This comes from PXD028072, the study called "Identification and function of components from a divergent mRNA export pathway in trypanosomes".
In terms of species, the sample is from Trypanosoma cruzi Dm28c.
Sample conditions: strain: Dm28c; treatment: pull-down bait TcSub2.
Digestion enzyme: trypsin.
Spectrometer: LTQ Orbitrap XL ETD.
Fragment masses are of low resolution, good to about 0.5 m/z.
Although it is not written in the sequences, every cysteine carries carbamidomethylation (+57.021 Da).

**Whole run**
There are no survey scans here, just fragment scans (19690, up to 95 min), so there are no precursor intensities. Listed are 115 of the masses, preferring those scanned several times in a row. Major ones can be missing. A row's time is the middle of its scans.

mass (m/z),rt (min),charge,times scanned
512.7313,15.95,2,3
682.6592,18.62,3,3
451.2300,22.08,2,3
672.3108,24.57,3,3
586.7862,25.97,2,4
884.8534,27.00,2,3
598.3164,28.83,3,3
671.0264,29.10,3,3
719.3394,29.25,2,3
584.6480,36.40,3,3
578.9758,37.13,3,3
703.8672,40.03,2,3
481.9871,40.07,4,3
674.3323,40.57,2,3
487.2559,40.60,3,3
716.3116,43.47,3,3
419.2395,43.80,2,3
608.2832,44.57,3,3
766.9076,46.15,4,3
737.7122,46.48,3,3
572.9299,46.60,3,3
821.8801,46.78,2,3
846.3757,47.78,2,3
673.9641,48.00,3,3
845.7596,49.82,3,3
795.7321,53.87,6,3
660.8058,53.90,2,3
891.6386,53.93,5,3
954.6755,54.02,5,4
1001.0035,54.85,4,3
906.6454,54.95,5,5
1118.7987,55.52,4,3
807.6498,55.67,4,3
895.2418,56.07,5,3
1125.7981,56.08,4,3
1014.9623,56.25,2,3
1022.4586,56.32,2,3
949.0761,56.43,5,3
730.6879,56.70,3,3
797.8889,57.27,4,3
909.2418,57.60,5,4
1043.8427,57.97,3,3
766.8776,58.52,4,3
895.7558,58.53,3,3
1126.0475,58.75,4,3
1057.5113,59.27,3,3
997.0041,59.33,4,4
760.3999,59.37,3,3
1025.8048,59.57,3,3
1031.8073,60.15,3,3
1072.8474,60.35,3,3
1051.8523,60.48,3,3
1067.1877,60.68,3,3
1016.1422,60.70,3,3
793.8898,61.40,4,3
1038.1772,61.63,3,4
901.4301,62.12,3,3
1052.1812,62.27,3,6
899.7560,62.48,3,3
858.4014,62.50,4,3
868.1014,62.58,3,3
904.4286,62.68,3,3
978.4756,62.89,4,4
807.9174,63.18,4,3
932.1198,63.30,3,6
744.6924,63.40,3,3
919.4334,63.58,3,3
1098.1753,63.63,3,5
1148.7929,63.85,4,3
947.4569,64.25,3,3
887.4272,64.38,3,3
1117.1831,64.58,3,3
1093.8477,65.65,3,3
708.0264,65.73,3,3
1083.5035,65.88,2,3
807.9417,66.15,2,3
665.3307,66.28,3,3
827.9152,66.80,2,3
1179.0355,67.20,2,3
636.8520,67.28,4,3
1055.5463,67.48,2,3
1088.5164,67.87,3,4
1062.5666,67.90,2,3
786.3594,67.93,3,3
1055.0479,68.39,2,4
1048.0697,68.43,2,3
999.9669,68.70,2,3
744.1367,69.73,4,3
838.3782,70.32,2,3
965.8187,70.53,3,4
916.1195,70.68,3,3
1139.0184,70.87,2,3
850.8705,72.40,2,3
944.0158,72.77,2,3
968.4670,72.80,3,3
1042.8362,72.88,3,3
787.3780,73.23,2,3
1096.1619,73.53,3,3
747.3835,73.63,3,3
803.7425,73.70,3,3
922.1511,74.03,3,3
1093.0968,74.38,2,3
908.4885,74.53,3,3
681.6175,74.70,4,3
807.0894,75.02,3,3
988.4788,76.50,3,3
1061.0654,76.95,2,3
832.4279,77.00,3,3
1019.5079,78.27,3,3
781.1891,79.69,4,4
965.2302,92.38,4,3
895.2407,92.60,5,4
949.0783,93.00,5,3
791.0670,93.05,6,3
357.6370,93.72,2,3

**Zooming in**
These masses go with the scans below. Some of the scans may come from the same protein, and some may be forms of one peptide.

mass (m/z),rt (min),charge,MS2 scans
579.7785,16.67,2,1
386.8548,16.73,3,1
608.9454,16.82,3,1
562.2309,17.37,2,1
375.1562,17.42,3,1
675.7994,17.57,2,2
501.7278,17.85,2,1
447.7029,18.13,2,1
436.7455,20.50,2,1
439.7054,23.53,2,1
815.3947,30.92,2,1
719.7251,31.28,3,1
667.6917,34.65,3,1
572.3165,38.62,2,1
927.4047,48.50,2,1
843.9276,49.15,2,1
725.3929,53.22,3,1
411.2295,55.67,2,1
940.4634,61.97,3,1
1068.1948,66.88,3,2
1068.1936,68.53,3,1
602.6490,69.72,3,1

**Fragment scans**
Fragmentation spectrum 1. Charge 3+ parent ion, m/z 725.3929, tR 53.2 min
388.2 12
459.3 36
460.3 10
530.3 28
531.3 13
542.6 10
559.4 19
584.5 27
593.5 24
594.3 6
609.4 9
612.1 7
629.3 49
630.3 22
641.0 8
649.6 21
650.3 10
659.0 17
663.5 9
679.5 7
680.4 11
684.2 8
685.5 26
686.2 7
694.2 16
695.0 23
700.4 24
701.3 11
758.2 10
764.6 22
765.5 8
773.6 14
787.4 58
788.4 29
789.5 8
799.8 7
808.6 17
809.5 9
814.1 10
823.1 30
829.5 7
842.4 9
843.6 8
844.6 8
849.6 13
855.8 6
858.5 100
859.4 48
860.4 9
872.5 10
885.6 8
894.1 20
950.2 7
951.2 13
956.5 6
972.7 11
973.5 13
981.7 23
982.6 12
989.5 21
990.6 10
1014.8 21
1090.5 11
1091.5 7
Best candidate: VIFKAPGENQTMASAVAALQK (confidence 99%)
Protein: Uncharacterized protein (TCDM_00673, V5C1A8)
Peak identities: 388.2: y3, 459.3: y4, 530.3: y5, 629.3: y6, 700.4: y7, 787.4: y8, 989.5: y10, 808.6: y16 2+, 981.7: y19 2+, 559.4: b5, 842.4: b8, 956.5: b9, 593.5: b11 2+, 659.0: b12 2+, 773.6: b15 2+, 823.1: b16 2+, 894.1: b18 2+, 1014.8: b20 2+, 814.1: b16-H2O 2+, 858.5: y9 or b17 2+, 460.3: y4 13C, 531.3: y5 13C, 630.3: y6 13C, 701.3: y7 13C, 788.4: y8 13C, 990.6: y10 13C

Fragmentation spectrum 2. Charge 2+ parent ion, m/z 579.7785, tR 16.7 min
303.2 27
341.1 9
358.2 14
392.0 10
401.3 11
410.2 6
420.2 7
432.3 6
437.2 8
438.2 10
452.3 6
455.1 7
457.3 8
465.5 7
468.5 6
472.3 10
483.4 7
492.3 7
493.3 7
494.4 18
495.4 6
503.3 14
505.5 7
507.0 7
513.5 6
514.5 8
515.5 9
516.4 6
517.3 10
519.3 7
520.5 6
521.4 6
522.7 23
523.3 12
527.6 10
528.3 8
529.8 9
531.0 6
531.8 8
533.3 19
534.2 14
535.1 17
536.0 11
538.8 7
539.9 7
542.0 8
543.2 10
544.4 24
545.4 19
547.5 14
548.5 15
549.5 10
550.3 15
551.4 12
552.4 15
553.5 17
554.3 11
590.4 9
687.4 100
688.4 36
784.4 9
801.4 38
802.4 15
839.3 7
Best candidate: NGGENPSAEKR (confidence 99%)
Protein: RNA helicase (TCDM_07268, V5BEY7)
Peak identities: 303.2: y2, 432.3: y3, 503.3: y4, 590.4: y5, 687.4: y6, 801.4: y7, 401.3: y7 2+, 494.4: y9 2+, 358.2: b4, 784.4: y7-NH3, 341.1: b4-NH3, 455.1: b5-NH3, 839.3: b9-NH3, 688.4: y6 13C, 802.4: y7 13C

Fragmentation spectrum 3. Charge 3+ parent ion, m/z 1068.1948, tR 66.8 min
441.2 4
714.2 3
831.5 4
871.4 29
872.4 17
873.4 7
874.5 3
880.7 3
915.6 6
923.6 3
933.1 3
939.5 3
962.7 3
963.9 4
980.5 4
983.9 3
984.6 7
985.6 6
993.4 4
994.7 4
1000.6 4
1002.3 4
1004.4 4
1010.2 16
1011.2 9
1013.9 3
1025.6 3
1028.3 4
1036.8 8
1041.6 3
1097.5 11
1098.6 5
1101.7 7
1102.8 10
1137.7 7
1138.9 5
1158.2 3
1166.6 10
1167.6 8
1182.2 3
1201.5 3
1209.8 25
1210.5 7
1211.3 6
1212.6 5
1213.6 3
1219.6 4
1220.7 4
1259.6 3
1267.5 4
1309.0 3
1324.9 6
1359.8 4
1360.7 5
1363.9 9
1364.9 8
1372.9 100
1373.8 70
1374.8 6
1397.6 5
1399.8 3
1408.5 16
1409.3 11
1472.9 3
Best candidate: SGGGEAPNN[+0.9840]GSALAGRPFSDFDLLPNTVEALK (confidence 80%) / SGGGEAPN[+0.9840]NGSALAGRPFSDFDLLPNTVEALK (confidence 5%)
Positional isomers that this scan does not fully resolve.
Protein: RNA helicase (TCDM_07268, V5BEY7)
Peak identities, assuming the first: 871.4: y8, 984.6: y9, 1097.5: y10, 1212.6: y11, 1359.8: y12, 1010.2: y18 2+, 1137.7: y21 2+, 1209.8: y23 2+, 1372.9: y26 2+, 1408.5: y27 2+, 1397.6: b16, 1166.6: b24 2+, 441.2: b6-H2O, 1363.9: y26-H2O 2+ or b28-NH3 2+, 872.4: y8 13C, 1098.6: y10 13C, 1213.6: y11 13C, 1360.7: y12 13C

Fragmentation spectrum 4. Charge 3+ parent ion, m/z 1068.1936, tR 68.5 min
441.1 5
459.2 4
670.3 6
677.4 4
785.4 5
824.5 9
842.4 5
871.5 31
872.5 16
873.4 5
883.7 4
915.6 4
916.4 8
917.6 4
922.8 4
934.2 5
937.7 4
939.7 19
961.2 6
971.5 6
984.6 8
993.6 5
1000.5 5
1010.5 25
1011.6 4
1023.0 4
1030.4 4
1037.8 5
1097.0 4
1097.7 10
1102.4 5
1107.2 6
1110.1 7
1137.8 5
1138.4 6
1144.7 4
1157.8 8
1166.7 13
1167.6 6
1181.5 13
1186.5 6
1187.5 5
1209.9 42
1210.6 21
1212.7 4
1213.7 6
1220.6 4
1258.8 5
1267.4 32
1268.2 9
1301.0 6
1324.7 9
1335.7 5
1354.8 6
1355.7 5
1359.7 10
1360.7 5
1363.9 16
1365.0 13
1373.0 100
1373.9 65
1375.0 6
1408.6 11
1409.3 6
Best candidate: SGGGEAPNN[+0.9840]GSALAGRPFSDFDLLPNTVEALK (confidence 85%)
Protein: RNA helicase (TCDM_07268, V5BEY7)
Peak identities: 871.5: y8, 984.6: y9, 1097.7: y10, 1212.7: y11, 1359.7: y12, 1010.5: y18 2+, 1102.4: y20 2+, 1137.8: y21 2+, 1181.5: y22 2+, 1209.9: y23 2+, 1267.4: y24 2+, 1373.0: y26 2+, 1408.6: y27 2+, 459.2: b6, 670.3: b8, 785.4: b9, 842.4: b10, 1000.5: b12, 1110.1: b23 2+, 1166.7: b24 2+, 441.1: b6-H2O, 824.5: b10-H2O, 1363.9: y26-H2O 2+ or b28-NH3 2+, 872.5: y8 13C, 1360.7: y12 13C

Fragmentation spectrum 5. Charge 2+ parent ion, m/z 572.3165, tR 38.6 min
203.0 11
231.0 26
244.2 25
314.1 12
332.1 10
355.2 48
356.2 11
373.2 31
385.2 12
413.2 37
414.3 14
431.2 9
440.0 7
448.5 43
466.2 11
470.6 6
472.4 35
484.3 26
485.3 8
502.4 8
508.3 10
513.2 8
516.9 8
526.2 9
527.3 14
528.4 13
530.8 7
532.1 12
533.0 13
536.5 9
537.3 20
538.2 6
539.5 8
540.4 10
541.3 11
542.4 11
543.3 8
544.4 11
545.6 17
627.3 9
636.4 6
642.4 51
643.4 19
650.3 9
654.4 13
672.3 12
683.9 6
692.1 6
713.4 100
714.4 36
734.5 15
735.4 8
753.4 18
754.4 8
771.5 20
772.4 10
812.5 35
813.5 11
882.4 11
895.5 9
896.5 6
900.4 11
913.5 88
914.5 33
Best candidate: TETVAAVVEPK (confidence 99%)
Protein: Uncharacterized protein (TCDM_00673, V5C1A8)
Peak identities: 244.2: y2, 373.2: y3, 472.4: y4, 642.4: y6, 713.4: y7, 812.5: y8, 913.5: y9, 231.0: b2, 332.1: b3, 431.2: b4, 502.4: b5, 672.3: b7, 771.5: b8, 900.4: b9, 355.2: y3-H2O, 314.1: b3-H2O, 413.2: b4-H2O, 484.3: b5-H2O, 654.4: b7-H2O, 753.4: b8-H2O, 414.3: b4-H2O 13C, 485.3: b5-H2O 13C, 643.4: y6 13C, 714.4: y7 13C, 772.4: b8 13C, 813.5: y8 13C, 914.5: y9 13C

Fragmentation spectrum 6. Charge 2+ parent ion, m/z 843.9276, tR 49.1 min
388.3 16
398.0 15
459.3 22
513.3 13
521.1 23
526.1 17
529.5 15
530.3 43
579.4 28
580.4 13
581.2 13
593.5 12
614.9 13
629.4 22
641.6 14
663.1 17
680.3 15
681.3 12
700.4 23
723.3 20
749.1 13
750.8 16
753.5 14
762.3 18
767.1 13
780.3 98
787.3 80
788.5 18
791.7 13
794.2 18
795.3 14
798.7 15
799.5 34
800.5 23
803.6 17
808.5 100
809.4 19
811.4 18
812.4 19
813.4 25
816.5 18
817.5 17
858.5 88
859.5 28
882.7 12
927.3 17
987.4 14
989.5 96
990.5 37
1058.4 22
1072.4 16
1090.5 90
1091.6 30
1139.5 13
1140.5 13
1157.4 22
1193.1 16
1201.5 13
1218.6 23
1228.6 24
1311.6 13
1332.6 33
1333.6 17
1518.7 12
Compared with scan 1, this peptide measures about 487.32 Da lighter. Recurring here: scan 1's y3, y4, y5, y6, y7, y8, y10 and y16 2+.
Best candidate: APGENQTMASAVAALQK (confidence 99%)
Protein: Uncharacterized protein (TCDM_00673, V5C1A8)
Peak identities: 388.3: y3, 459.3: y4, 530.3: y5, 629.4: y6, 700.4: y7, 787.3: y8, 858.5: y9, 989.5: y10, 1090.5: y11, 1218.6: y12, 1332.6: y13, 1518.7: y15, 808.5: y16 2+, 987.4: b10, 1058.4: b11, 1157.4: b12, 1228.6: b13, 799.5: y16-H2O 2+, 680.3: b7-H2O, 812.4: b8-NH3, 1139.5: b12-H2O, 788.5: y8 13C, 859.5: y9 13C, 990.5: y10 13C, 1091.6: y11 13C, 1333.6: y13 13C

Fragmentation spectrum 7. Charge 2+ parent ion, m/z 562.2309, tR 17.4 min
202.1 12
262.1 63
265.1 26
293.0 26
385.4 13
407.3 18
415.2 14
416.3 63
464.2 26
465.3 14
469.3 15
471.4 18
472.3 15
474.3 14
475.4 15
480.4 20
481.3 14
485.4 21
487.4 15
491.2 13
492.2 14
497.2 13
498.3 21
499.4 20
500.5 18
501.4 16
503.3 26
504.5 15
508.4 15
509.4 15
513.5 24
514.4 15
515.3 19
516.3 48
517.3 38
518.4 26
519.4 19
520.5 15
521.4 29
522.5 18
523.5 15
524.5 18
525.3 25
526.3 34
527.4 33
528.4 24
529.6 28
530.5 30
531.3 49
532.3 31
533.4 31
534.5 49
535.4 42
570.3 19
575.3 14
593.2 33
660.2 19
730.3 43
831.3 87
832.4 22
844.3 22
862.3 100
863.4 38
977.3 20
Best candidate: YETHESDDK (confidence 99%)
Protein: RNA helicase (TCDM_07268, V5BEY7)
Peak identities: 262.1: y2, 464.2: y4, 593.2: y5, 730.3: y6, 831.3: y7, 416.3: y7 2+, 293.0: b2, 531.3: b4, 660.2: b5, 862.3: b7, 977.3: b8, 844.3: b7-H2O, 265.1: a2, 832.4: y7 13C, 863.4: b7 13C

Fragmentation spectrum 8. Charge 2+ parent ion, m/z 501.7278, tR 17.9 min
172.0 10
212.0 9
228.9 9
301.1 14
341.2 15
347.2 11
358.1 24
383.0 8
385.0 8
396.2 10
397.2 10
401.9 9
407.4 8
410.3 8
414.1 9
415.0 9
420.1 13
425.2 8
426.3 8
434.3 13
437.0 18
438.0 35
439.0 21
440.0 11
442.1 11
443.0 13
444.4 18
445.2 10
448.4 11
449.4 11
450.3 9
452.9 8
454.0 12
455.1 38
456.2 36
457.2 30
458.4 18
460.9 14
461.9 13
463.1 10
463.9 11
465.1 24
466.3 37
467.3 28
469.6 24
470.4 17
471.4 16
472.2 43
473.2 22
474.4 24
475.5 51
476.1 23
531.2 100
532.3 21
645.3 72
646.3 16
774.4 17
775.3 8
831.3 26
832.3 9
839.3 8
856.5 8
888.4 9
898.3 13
Against scan 2, this peptide measures about 156.10 Da lighter. Shared peaks include scan 2's b4. Shifted by that mass: that scan's y4 to 347.2 (y3 here), y5 to 434.3 (y4 here), y6 to 531.2 (y5 here), y7 to 645.3 (y6 here).
Best candidate: NGGENPSAEK (confidence 99%)
Protein: RNA helicase (TCDM_07268, V5BEY7)
Peak identities: 347.2: y3, 434.3: y4, 531.2: y5, 645.3: y6, 774.4: y7, 831.3: y8, 888.4: y9, 172.0: b2, 358.1: b4, 472.2: b5, 856.5: b9, 212.0: b3-NH3, 455.1: b5-NH3, 839.3: b9-NH3, 532.3: y5 13C, 646.3: y6 13C, 775.3: y7 13C, 832.3: y8 13C

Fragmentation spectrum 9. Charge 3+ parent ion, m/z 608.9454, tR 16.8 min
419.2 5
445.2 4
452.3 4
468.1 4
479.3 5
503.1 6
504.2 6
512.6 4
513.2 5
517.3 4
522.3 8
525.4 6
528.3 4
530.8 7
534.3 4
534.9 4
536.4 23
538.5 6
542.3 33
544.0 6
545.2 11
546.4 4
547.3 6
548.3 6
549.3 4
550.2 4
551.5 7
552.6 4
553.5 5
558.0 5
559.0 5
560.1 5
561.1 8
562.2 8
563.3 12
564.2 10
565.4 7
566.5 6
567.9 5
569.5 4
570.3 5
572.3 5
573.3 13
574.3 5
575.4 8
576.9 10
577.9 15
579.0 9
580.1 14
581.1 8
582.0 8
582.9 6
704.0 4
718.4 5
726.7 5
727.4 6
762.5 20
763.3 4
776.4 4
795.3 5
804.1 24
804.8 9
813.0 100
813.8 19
Best candidate: TVTANSHNHSGANN[+0.9840]GGSAK (confidence 95%)
Protein: Uncharacterized protein (TCDM_00673, V5C1A8)
Peak identities: 419.2: y5, 534.3: y6, 776.4: y9, 762.5: y16 2+, 813.0: y17 2+, 542.3: y17 3+

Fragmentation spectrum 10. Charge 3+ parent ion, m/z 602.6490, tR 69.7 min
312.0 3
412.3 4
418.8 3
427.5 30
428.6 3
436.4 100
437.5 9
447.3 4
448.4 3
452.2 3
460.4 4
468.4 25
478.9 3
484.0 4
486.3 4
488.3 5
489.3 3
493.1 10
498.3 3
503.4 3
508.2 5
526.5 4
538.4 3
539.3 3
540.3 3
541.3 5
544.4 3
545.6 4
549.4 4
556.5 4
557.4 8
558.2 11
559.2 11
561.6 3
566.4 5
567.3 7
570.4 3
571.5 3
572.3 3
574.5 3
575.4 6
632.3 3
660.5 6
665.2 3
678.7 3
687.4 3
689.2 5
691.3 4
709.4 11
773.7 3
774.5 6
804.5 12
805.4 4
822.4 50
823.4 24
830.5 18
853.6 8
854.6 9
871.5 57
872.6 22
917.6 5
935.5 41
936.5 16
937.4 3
Best candidate: PFSDFDLLPNTVEALK (confidence 99%)
Protein: RNA helicase (TCDM_07268, V5BEY7)
Peak identities: 460.4: y4, 660.5: y6, 774.5: y7, 871.5: y8, 436.4: y8 2+, 493.1: y9 2+, 549.4: y10 2+, 447.3: b4, 709.4: b6, 822.4: b7, 935.5: b8, 468.4: b8 2+, 830.5: b15 2+, 427.5: y8-H2O 2+, 691.3: b6-H2O, 804.5: b7-H2O, 805.4: b7-H2O 13C, 823.4: b7 13C, 872.6: y8 13C, 936.5: b8 13C

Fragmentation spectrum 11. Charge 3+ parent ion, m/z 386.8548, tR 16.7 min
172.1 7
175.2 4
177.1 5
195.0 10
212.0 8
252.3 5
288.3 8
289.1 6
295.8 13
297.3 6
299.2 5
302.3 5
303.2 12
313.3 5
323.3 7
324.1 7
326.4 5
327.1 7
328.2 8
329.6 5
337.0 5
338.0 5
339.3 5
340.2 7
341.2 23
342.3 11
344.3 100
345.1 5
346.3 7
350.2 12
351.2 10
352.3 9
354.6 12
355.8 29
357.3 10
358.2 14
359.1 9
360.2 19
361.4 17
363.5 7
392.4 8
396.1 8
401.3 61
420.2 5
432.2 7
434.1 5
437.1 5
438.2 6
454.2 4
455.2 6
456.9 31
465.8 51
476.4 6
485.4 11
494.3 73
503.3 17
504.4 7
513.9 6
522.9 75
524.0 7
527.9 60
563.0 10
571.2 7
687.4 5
Same neutral mass as scan 2, at another charge and at about the same time. Recurring here: scan 2's b4, y2, y3, y4, y6, y7 2+ and y9 2+.
Best candidate: NGGENPSAEKR (confidence 99%)
Protein: RNA helicase (TCDM_07268, V5BEY7)
Peak identities: 175.2: y1, 303.2: y2, 432.2: y3, 503.3: y4, 295.8: y5 2+, 687.4: y6, 344.3: y6 2+, 401.3: y7 2+, 465.8: y8 2+, 494.3: y9 2+, 522.9: y10 2+, 172.1: b2, 358.2: b4, 392.4: y7-H2O 2+, 341.2: b4-NH3, 485.4: y9-H2O 2+ or y4-H2O, 504.4: y4 13C

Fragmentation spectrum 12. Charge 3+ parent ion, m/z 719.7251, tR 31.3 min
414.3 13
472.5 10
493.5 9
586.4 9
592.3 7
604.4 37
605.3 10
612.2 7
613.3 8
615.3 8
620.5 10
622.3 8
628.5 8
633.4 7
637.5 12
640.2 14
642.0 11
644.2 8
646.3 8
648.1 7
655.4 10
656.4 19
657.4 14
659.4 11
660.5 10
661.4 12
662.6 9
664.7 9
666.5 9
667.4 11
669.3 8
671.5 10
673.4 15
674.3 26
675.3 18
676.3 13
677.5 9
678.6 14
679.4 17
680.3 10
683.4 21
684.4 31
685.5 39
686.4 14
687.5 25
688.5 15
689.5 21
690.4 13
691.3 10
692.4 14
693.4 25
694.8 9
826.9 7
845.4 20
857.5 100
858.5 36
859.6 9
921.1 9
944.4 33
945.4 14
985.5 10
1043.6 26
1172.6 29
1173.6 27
Best candidate: RSNNNTSAVVEKPTVATAVAK (confidence 99%)
Protein: Uncharacterized protein (TCDM_00673, V5C1A8)
Peak identities: 659.4: y7, 857.5: y9, 493.5: y10 2+, 692.4: y14 2+, 845.4: b8, 944.4: b9, 1043.6: b10, 1172.6: b11, 921.1: b18 2+, 648.1: y13-H2O 2+, 669.3: b6-H2O, 858.5: y9 13C, 945.4: b9 13C

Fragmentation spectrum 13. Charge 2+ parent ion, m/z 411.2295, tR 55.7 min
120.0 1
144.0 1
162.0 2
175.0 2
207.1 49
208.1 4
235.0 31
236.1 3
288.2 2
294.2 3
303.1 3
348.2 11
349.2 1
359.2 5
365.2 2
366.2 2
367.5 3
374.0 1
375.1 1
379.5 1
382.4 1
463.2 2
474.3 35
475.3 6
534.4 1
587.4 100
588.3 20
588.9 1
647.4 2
Best candidate: SFLDALR (confidence 99%)
Protein: Uncharacterized protein (TCDM_00673, V5C1A8)
Peak identities: 288.2: y2, 359.2: y3, 474.3: y4, 587.4: y5, 294.2: y5 2+, 235.0: b2, 348.2: b3, 463.2: b4, 207.1: a2, 475.3: y4 13C, 588.3: y5 13C

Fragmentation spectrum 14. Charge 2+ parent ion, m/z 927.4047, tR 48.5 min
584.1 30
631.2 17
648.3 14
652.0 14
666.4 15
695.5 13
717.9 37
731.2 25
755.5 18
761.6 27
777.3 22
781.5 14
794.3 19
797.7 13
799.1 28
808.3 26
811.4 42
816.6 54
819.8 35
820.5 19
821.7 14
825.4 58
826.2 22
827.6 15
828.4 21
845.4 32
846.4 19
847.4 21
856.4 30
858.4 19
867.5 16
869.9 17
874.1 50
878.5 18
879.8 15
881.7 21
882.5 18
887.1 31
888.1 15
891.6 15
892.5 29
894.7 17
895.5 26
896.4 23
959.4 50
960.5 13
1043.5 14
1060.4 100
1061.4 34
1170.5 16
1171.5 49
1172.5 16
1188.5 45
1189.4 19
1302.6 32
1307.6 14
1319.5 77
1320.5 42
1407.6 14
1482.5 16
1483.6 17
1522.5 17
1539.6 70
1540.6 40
Best candidate: SQVGYMQTNNFHNQW (confidence 99%)
Protein: Uncharacterized protein (TCDM_00673, V5C1A8)
Peak identities: 584.1: y4, 731.2: y5, 845.4: y6, 959.4: y7, 1060.4: y8, 1188.5: y9, 1319.5: y10, 1482.5: y11, 1539.6: y12, 819.8: y13 2+, 666.4: b6, 794.3: b7, 895.5: b8, 1407.6: b12, 825.4: b14 2+, 648.3: b6-H2O, 777.3: b7-NH3, 846.4: y6 13C, 960.5: y7 13C, 1061.4: y8 13C, 1189.4: y9 13C, 1320.5: y10 13C, 1483.6: y11 13C, 1540.6: y12 13C

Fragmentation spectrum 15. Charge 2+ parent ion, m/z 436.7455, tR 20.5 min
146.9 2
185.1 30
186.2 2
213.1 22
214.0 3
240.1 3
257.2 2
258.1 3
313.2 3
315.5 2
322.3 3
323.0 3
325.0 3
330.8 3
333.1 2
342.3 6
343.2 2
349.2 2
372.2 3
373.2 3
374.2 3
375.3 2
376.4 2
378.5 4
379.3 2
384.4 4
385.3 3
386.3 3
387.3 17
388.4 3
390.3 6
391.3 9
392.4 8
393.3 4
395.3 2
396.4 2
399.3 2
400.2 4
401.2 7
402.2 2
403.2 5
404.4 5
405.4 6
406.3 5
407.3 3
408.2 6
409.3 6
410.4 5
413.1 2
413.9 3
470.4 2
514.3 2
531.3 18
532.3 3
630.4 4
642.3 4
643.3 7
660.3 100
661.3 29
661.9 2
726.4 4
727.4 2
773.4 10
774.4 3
Best candidate: VLEQQQK (confidence 95%)
Protein: Uncharacterized protein (TCDM_00673, V5C1A8)
Peak identities: 403.2: y3, 531.3: y4, 660.3: y5, 773.4: y6, 387.3: y6 2+, 213.1: b2, 342.3: b3, 470.4: b4, 726.4: b6, 257.2: y2-H2O, 258.1: y2-NH3, 642.3: y5-H2O, 185.1: a2, 532.3: y4 13C, 661.3: y5 13C, 727.4: b6 13C, 774.4: y6 13C

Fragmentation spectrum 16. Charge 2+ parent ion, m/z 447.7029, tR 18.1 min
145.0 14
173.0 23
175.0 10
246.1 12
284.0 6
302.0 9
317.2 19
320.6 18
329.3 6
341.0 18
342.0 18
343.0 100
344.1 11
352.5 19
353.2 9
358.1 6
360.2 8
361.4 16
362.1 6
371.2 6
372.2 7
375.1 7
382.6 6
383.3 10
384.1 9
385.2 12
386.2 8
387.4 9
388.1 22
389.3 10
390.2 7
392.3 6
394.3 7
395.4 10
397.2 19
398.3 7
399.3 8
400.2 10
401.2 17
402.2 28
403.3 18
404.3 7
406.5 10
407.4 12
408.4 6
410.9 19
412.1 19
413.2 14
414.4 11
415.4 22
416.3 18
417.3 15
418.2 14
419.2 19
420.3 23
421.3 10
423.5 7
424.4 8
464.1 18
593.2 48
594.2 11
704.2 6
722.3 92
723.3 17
Best candidate: TAEEM[+15.9949]AAR (confidence 99%)
Protein: RNA helicase (TCDM_07268, V5BEY7)
Peak identities: 175.0: y1, 246.1: y2, 317.2: y3, 464.1: y4, 593.2: y5, 722.3: y6, 397.2: y7 2+, 173.0: b2, 302.0: b3, 704.2: y6-H2O, 284.0: b3-H2O, 145.0: a2, 594.2: y5 13C, 723.3: y6 13C

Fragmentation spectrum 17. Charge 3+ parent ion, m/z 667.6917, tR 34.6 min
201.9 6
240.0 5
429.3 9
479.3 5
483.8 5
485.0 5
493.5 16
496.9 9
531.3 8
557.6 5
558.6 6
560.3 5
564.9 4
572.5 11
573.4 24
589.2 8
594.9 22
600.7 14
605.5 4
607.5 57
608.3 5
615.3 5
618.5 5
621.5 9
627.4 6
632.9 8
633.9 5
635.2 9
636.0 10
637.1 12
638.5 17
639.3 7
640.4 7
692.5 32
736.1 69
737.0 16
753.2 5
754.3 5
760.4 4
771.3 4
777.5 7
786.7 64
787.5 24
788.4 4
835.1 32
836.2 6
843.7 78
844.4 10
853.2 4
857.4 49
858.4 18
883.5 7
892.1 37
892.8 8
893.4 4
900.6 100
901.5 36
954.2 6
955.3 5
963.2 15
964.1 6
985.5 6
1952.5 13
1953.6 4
Relative to scan 12, this peptide measures about 156.10 Da lighter. Recurring here: scan 12's y9, y10 2+ and y14 2+.
Best candidate: SNNNTSAVVEKPTVATAVAK (confidence 99%)
Protein: Uncharacterized protein (TCDM_00673, V5C1A8)
Peak identities: 560.3: y6, 760.4: y8, 857.4: y9, 429.3: y9 2+, 985.5: y10, 493.5: y10 2+, 607.5: y12 2+, 692.5: y14 2+, 736.1: y15 2+, 786.7: y16 2+, 843.7: y17 2+, 900.6: y18 2+, 600.7: y18 3+, 531.3: b5, 572.5: b11 2+, 621.5: b12 2+, 777.5: y16-H2O 2+, 594.9: y18-H2O 3+, 771.3: b8-NH3, 883.5: b18-H2O 2+, 858.4: y9 13C

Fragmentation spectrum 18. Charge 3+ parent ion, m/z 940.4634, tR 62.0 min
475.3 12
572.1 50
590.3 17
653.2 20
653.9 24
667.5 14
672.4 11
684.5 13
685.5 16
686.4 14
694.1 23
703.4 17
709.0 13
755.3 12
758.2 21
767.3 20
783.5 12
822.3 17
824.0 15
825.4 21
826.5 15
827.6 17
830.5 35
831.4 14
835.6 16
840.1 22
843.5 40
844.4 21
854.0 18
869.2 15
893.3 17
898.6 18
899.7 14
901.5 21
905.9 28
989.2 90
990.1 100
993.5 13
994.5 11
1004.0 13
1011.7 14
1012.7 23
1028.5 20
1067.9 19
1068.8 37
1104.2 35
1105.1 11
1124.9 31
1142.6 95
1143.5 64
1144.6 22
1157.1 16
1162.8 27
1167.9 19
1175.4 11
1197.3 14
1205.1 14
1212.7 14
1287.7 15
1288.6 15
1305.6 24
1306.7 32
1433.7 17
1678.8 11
Best candidate: EEQVQAGTPAYLVQYPQDVIDAQEK (confidence 90%)
Protein: Uncharacterized protein (TCDM_00673, V5C1A8)
Peak identities: 475.3: y4, 590.3: y5, 703.4: y6, 1142.6: y10, 572.1: y10 2+, 1305.6: y11, 1433.7: y12, 767.3: y13 2+, 989.2: y17 2+, 1067.9: y19 2+, 1167.9: y21 2+, 843.5: b8, 1287.7: b12, 694.1: b13 2+, 1028.5: y9-NH3, 825.4: b8-H2O, 993.5: b10-H2O, 830.5: b15-H2O 2+, 758.2: b14 2+ or y13-H2O 2+, 844.4: b8 13C, 1143.5: y10 13C, 1288.6: b12 13C

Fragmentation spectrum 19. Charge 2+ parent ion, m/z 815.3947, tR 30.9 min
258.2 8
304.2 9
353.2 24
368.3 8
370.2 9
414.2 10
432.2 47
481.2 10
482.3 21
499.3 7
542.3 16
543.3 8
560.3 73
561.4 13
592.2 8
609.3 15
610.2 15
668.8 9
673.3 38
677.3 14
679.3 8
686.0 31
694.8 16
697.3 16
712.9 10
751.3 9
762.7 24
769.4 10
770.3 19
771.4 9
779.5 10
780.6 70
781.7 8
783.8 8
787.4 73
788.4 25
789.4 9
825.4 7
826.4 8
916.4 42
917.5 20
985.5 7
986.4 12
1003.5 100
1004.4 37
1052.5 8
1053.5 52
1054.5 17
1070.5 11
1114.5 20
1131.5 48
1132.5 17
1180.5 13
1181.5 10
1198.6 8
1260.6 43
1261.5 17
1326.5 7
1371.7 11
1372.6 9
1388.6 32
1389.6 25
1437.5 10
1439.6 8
Best candidate: QLQEQSENLQQER (confidence 99%)
Protein: Uncharacterized protein (TCDM_00673, V5C1A8)
Peak identities: 304.2: y2, 432.2: y3, 560.3: y4, 673.3: y5, 787.4: y6, 916.4: y7, 1003.5: y8, 1131.5: y9, 1260.6: y10, 1388.6: y11, 694.8: y11 2+, 751.3: y12 2+, 370.2: b3, 499.3: b4, 1070.5: b9, 1198.6: b10, 1326.5: b11, 414.2: y3-H2O, 542.3: y4-H2O, 770.3: y6-NH3, 985.5: y8-H2O, 986.4: y8-NH3, 1114.5: y9-NH3, 353.2: b3-NH3, 481.2: b4-H2O, 482.3: b4-NH3, 609.3: b5-H2O, 697.3: b6-NH3, 825.4: b7-H2O, 826.4: b7-NH3, 1052.5: b9-H2O, 1053.5: b9-NH3, 1180.5: b10-H2O, 561.4: y4 13C, 771.4: y6-NH3 13C, 788.4: y6 13C, 917.5: y7 13C, 1004.4: y8 13C, 1054.5: b9-NH3 13C, 1132.5: y9 13C, 1261.5: y10 13C, 1389.6: y11 13C

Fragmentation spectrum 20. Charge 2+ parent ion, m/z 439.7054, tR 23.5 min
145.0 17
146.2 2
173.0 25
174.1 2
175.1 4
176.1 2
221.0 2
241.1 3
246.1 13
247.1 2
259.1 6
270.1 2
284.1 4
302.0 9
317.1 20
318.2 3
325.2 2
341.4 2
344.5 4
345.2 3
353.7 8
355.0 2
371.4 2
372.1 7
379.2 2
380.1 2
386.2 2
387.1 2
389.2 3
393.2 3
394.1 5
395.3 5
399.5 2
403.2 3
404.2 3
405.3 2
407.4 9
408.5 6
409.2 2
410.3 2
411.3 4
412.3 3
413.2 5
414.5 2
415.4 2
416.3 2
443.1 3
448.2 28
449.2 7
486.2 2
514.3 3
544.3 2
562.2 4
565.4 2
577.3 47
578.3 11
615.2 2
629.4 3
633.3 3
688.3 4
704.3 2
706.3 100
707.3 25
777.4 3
Relative to scan 16, the neutral mass is about 16.00 Da lighter. Recurring here: scan 16's b2, b3, y1, y2 and y3. Shifted by that mass, divided by the ion's charge: that scan's y4 to 448.2, y5 to 577.3, y6 to 706.3, y7 2+ to 389.2.
Best candidate: TAEEMAAR (confidence 99%)
Protein: RNA helicase (TCDM_07268, V5BEY7)
Peak identities: 175.1: y1, 246.1: y2, 317.1: y3, 448.2: y4, 577.3: y5, 706.3: y6, 777.4: y7, 389.2: y7 2+, 173.0: b2, 302.0: b3, 562.2: b5, 633.3: b6, 704.3: b7, 688.3: y6-H2O, 284.1: b3-H2O, 413.2: b4-H2O, 544.3: b5-H2O, 615.2: b6-H2O, 145.0: a2, 403.2: a4, 449.2: y4 13C, 578.3: y5 13C, 707.3: y6 13C

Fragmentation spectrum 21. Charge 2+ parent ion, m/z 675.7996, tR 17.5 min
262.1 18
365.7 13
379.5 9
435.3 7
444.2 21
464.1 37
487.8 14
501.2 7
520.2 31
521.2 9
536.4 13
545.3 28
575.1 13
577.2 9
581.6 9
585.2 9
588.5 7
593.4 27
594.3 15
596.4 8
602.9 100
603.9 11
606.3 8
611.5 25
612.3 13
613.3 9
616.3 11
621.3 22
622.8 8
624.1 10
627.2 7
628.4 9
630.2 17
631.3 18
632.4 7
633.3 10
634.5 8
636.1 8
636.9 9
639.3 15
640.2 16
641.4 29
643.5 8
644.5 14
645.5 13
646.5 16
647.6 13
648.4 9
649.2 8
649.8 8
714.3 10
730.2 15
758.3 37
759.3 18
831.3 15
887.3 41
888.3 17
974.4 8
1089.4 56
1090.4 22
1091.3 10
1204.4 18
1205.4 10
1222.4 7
Against scan 7, the neutral mass is about 227.14 Da heavier. The peaks in common include that scan's y2, y4, y6 and y7. Shifted by that mass: that scan's b2 to 520.2 (b4 here), b4 to 758.3 (b6 here), b5 to 887.3 (b7 here), b7 to 1089.4 (b9 here), b8 to 1204.4 (b10 here).
Best candidate: ARYETHESDDK (confidence 99%)
Protein: RNA helicase (TCDM_07268, V5BEY7)
Peak identities: 262.1: y2, 464.1: y4, 730.2: y6, 365.7: y6 2+, 831.3: y7, 640.2: y10 2+, 520.2: b4, 621.3: b5, 758.3: b6, 887.3: b7, 974.4: b8, 487.8: b8 2+, 1089.4: b9, 545.3: b9 2+, 1204.4: b10, 602.9: b10 2+, 575.1: y5-H2O, 521.2: b4 13C, 759.3: b6 13C, 888.3: b7 13C, 1090.4: b9 13C, 1205.4: b10 13C

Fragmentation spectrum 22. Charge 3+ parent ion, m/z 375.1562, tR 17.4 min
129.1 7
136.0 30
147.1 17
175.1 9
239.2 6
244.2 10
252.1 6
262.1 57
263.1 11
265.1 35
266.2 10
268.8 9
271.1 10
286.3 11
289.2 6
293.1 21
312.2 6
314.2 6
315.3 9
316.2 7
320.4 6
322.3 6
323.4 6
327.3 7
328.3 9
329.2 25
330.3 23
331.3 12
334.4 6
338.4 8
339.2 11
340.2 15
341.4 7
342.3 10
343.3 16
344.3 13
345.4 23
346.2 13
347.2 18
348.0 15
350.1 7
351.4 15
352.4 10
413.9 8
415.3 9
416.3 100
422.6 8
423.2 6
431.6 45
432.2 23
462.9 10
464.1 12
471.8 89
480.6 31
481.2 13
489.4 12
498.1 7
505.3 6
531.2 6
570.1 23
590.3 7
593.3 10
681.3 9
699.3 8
The same neutral mass as scan 7, in a different charge state and at about the same time. Shared peaks include scan 7's b2, b4, y2, y4, y5 and y7 2+.
Best candidate: YETHESDDK (confidence 99%)
Protein: RNA helicase (TCDM_07268, V5BEY7)
Peak identities: 147.1: y1, 262.1: y2, 464.1: y4, 593.3: y5, 416.3: y7 2+, 480.6: y8 2+, 293.1: b2, 531.2: b4, 431.6: b7 2+, 489.4: b8 2+, 129.1: y1-H2O, 471.8: y8-H2O 2+, 265.1: a2, 136.0: immonium Y

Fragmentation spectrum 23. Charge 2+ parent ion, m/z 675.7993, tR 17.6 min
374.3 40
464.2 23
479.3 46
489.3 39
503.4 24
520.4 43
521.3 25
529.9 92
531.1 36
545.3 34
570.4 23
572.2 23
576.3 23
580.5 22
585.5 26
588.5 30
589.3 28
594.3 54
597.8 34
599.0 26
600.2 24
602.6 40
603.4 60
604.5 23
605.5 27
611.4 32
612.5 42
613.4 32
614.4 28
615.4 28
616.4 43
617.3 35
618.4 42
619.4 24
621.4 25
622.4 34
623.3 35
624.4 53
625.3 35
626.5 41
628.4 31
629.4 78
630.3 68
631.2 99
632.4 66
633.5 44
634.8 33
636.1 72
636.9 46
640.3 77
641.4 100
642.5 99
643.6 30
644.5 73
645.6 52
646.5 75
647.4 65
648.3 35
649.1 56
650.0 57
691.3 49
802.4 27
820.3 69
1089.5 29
The same precursor as scan 21 and at about the same time. Recurring here: that scan's b4, b5, b9, y4 and y10 2+.
Best candidate: ARYETHESDDK (confidence 95%)
Protein: RNA helicase (TCDM_07268, V5BEY7)
Peak identities: 464.2: y4, 640.3: y10 2+, 520.4: b4, 621.4: b5, 1089.5: b9, 503.4: b4-NH3

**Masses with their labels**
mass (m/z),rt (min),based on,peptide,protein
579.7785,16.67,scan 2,NGGENPSAEKR,RNA helicase (V5BEY7)
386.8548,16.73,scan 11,NGGENPSAEKR,RNA helicase (V5BEY7)
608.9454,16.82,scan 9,TVTANSHNHSGANN[+0.9840]GGSAK,Uncharacterized protein (V5C1A8)
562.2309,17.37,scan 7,YETHESDDK,RNA helicase (V5BEY7)
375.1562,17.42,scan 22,YETHESDDK,RNA helicase (V5BEY7)
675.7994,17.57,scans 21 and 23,ARYETHESDDK,RNA helicase (V5BEY7)
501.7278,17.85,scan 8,NGGENPSAEK,RNA helicase (V5BEY7)
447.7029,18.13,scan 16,TAEEM[+15.9949]AAR,RNA helicase (V5BEY7)
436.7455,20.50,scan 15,VLEQQQK,Uncharacterized protein (V5C1A8)
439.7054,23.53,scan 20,TAEEMAAR,RNA helicase (V5BEY7)
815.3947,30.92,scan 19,QLQEQSENLQQER,Uncharacterized protein (V5C1A8)
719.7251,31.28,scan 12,RSNNNTSAVVEKPTVATAVAK,Uncharacterized protein (V5C1A8)
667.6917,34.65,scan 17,SNNNTSAVVEKPTVATAVAK,Uncharacterized protein (V5C1A8)
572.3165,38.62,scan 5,TETVAAVVEPK,Uncharacterized protein (V5C1A8)
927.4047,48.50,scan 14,SQVGYMQTNNFHNQW,Uncharacterized protein (V5C1A8)
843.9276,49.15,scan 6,APGENQTMASAVAALQK,Uncharacterized protein (V5C1A8)
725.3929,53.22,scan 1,VIFKAPGENQTMASAVAALQK,Uncharacterized protein (V5C1A8)
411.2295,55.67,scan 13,SFLDALR,Uncharacterized protein (V5C1A8)
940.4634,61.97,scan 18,EEQVQAGTPAYLVQYPQDVIDAQEK,Uncharacterized protein (V5C1A8)
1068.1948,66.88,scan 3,SGGGEAPNN[+0.9840]GSALAGRPFSDFDLLPNTVEALK (site uncertain),RNA helicase (V5BEY7)
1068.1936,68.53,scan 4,SGGGEAPNN[+0.9840]GSALAGRPFSDFDLLPNTVEALK,RNA helicase (V5BEY7)
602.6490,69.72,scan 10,PFSDFDLLPNTVEALK,RNA helicase (V5BEY7)

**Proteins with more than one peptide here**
- Scans 1, 5, 6, 9, 12, 13, 14, 15, 17, 18 and 19: 11 peptides of Uncharacterized protein (TCDM_00673, V5C1A8). These scans cover residues 5-23, 72-78, 84-115, 203-227, 231-251, 287-299, 302-308 and 461-475 of its 475 residues.
- Scans 2, 3, 4, 7, 8, 10, 11, 16, 20, 21, 22 and 23: 7 peptides of RNA helicase (TCDM_07268, V5BEY7). These scans cover residues 5-66 of its 616 residues.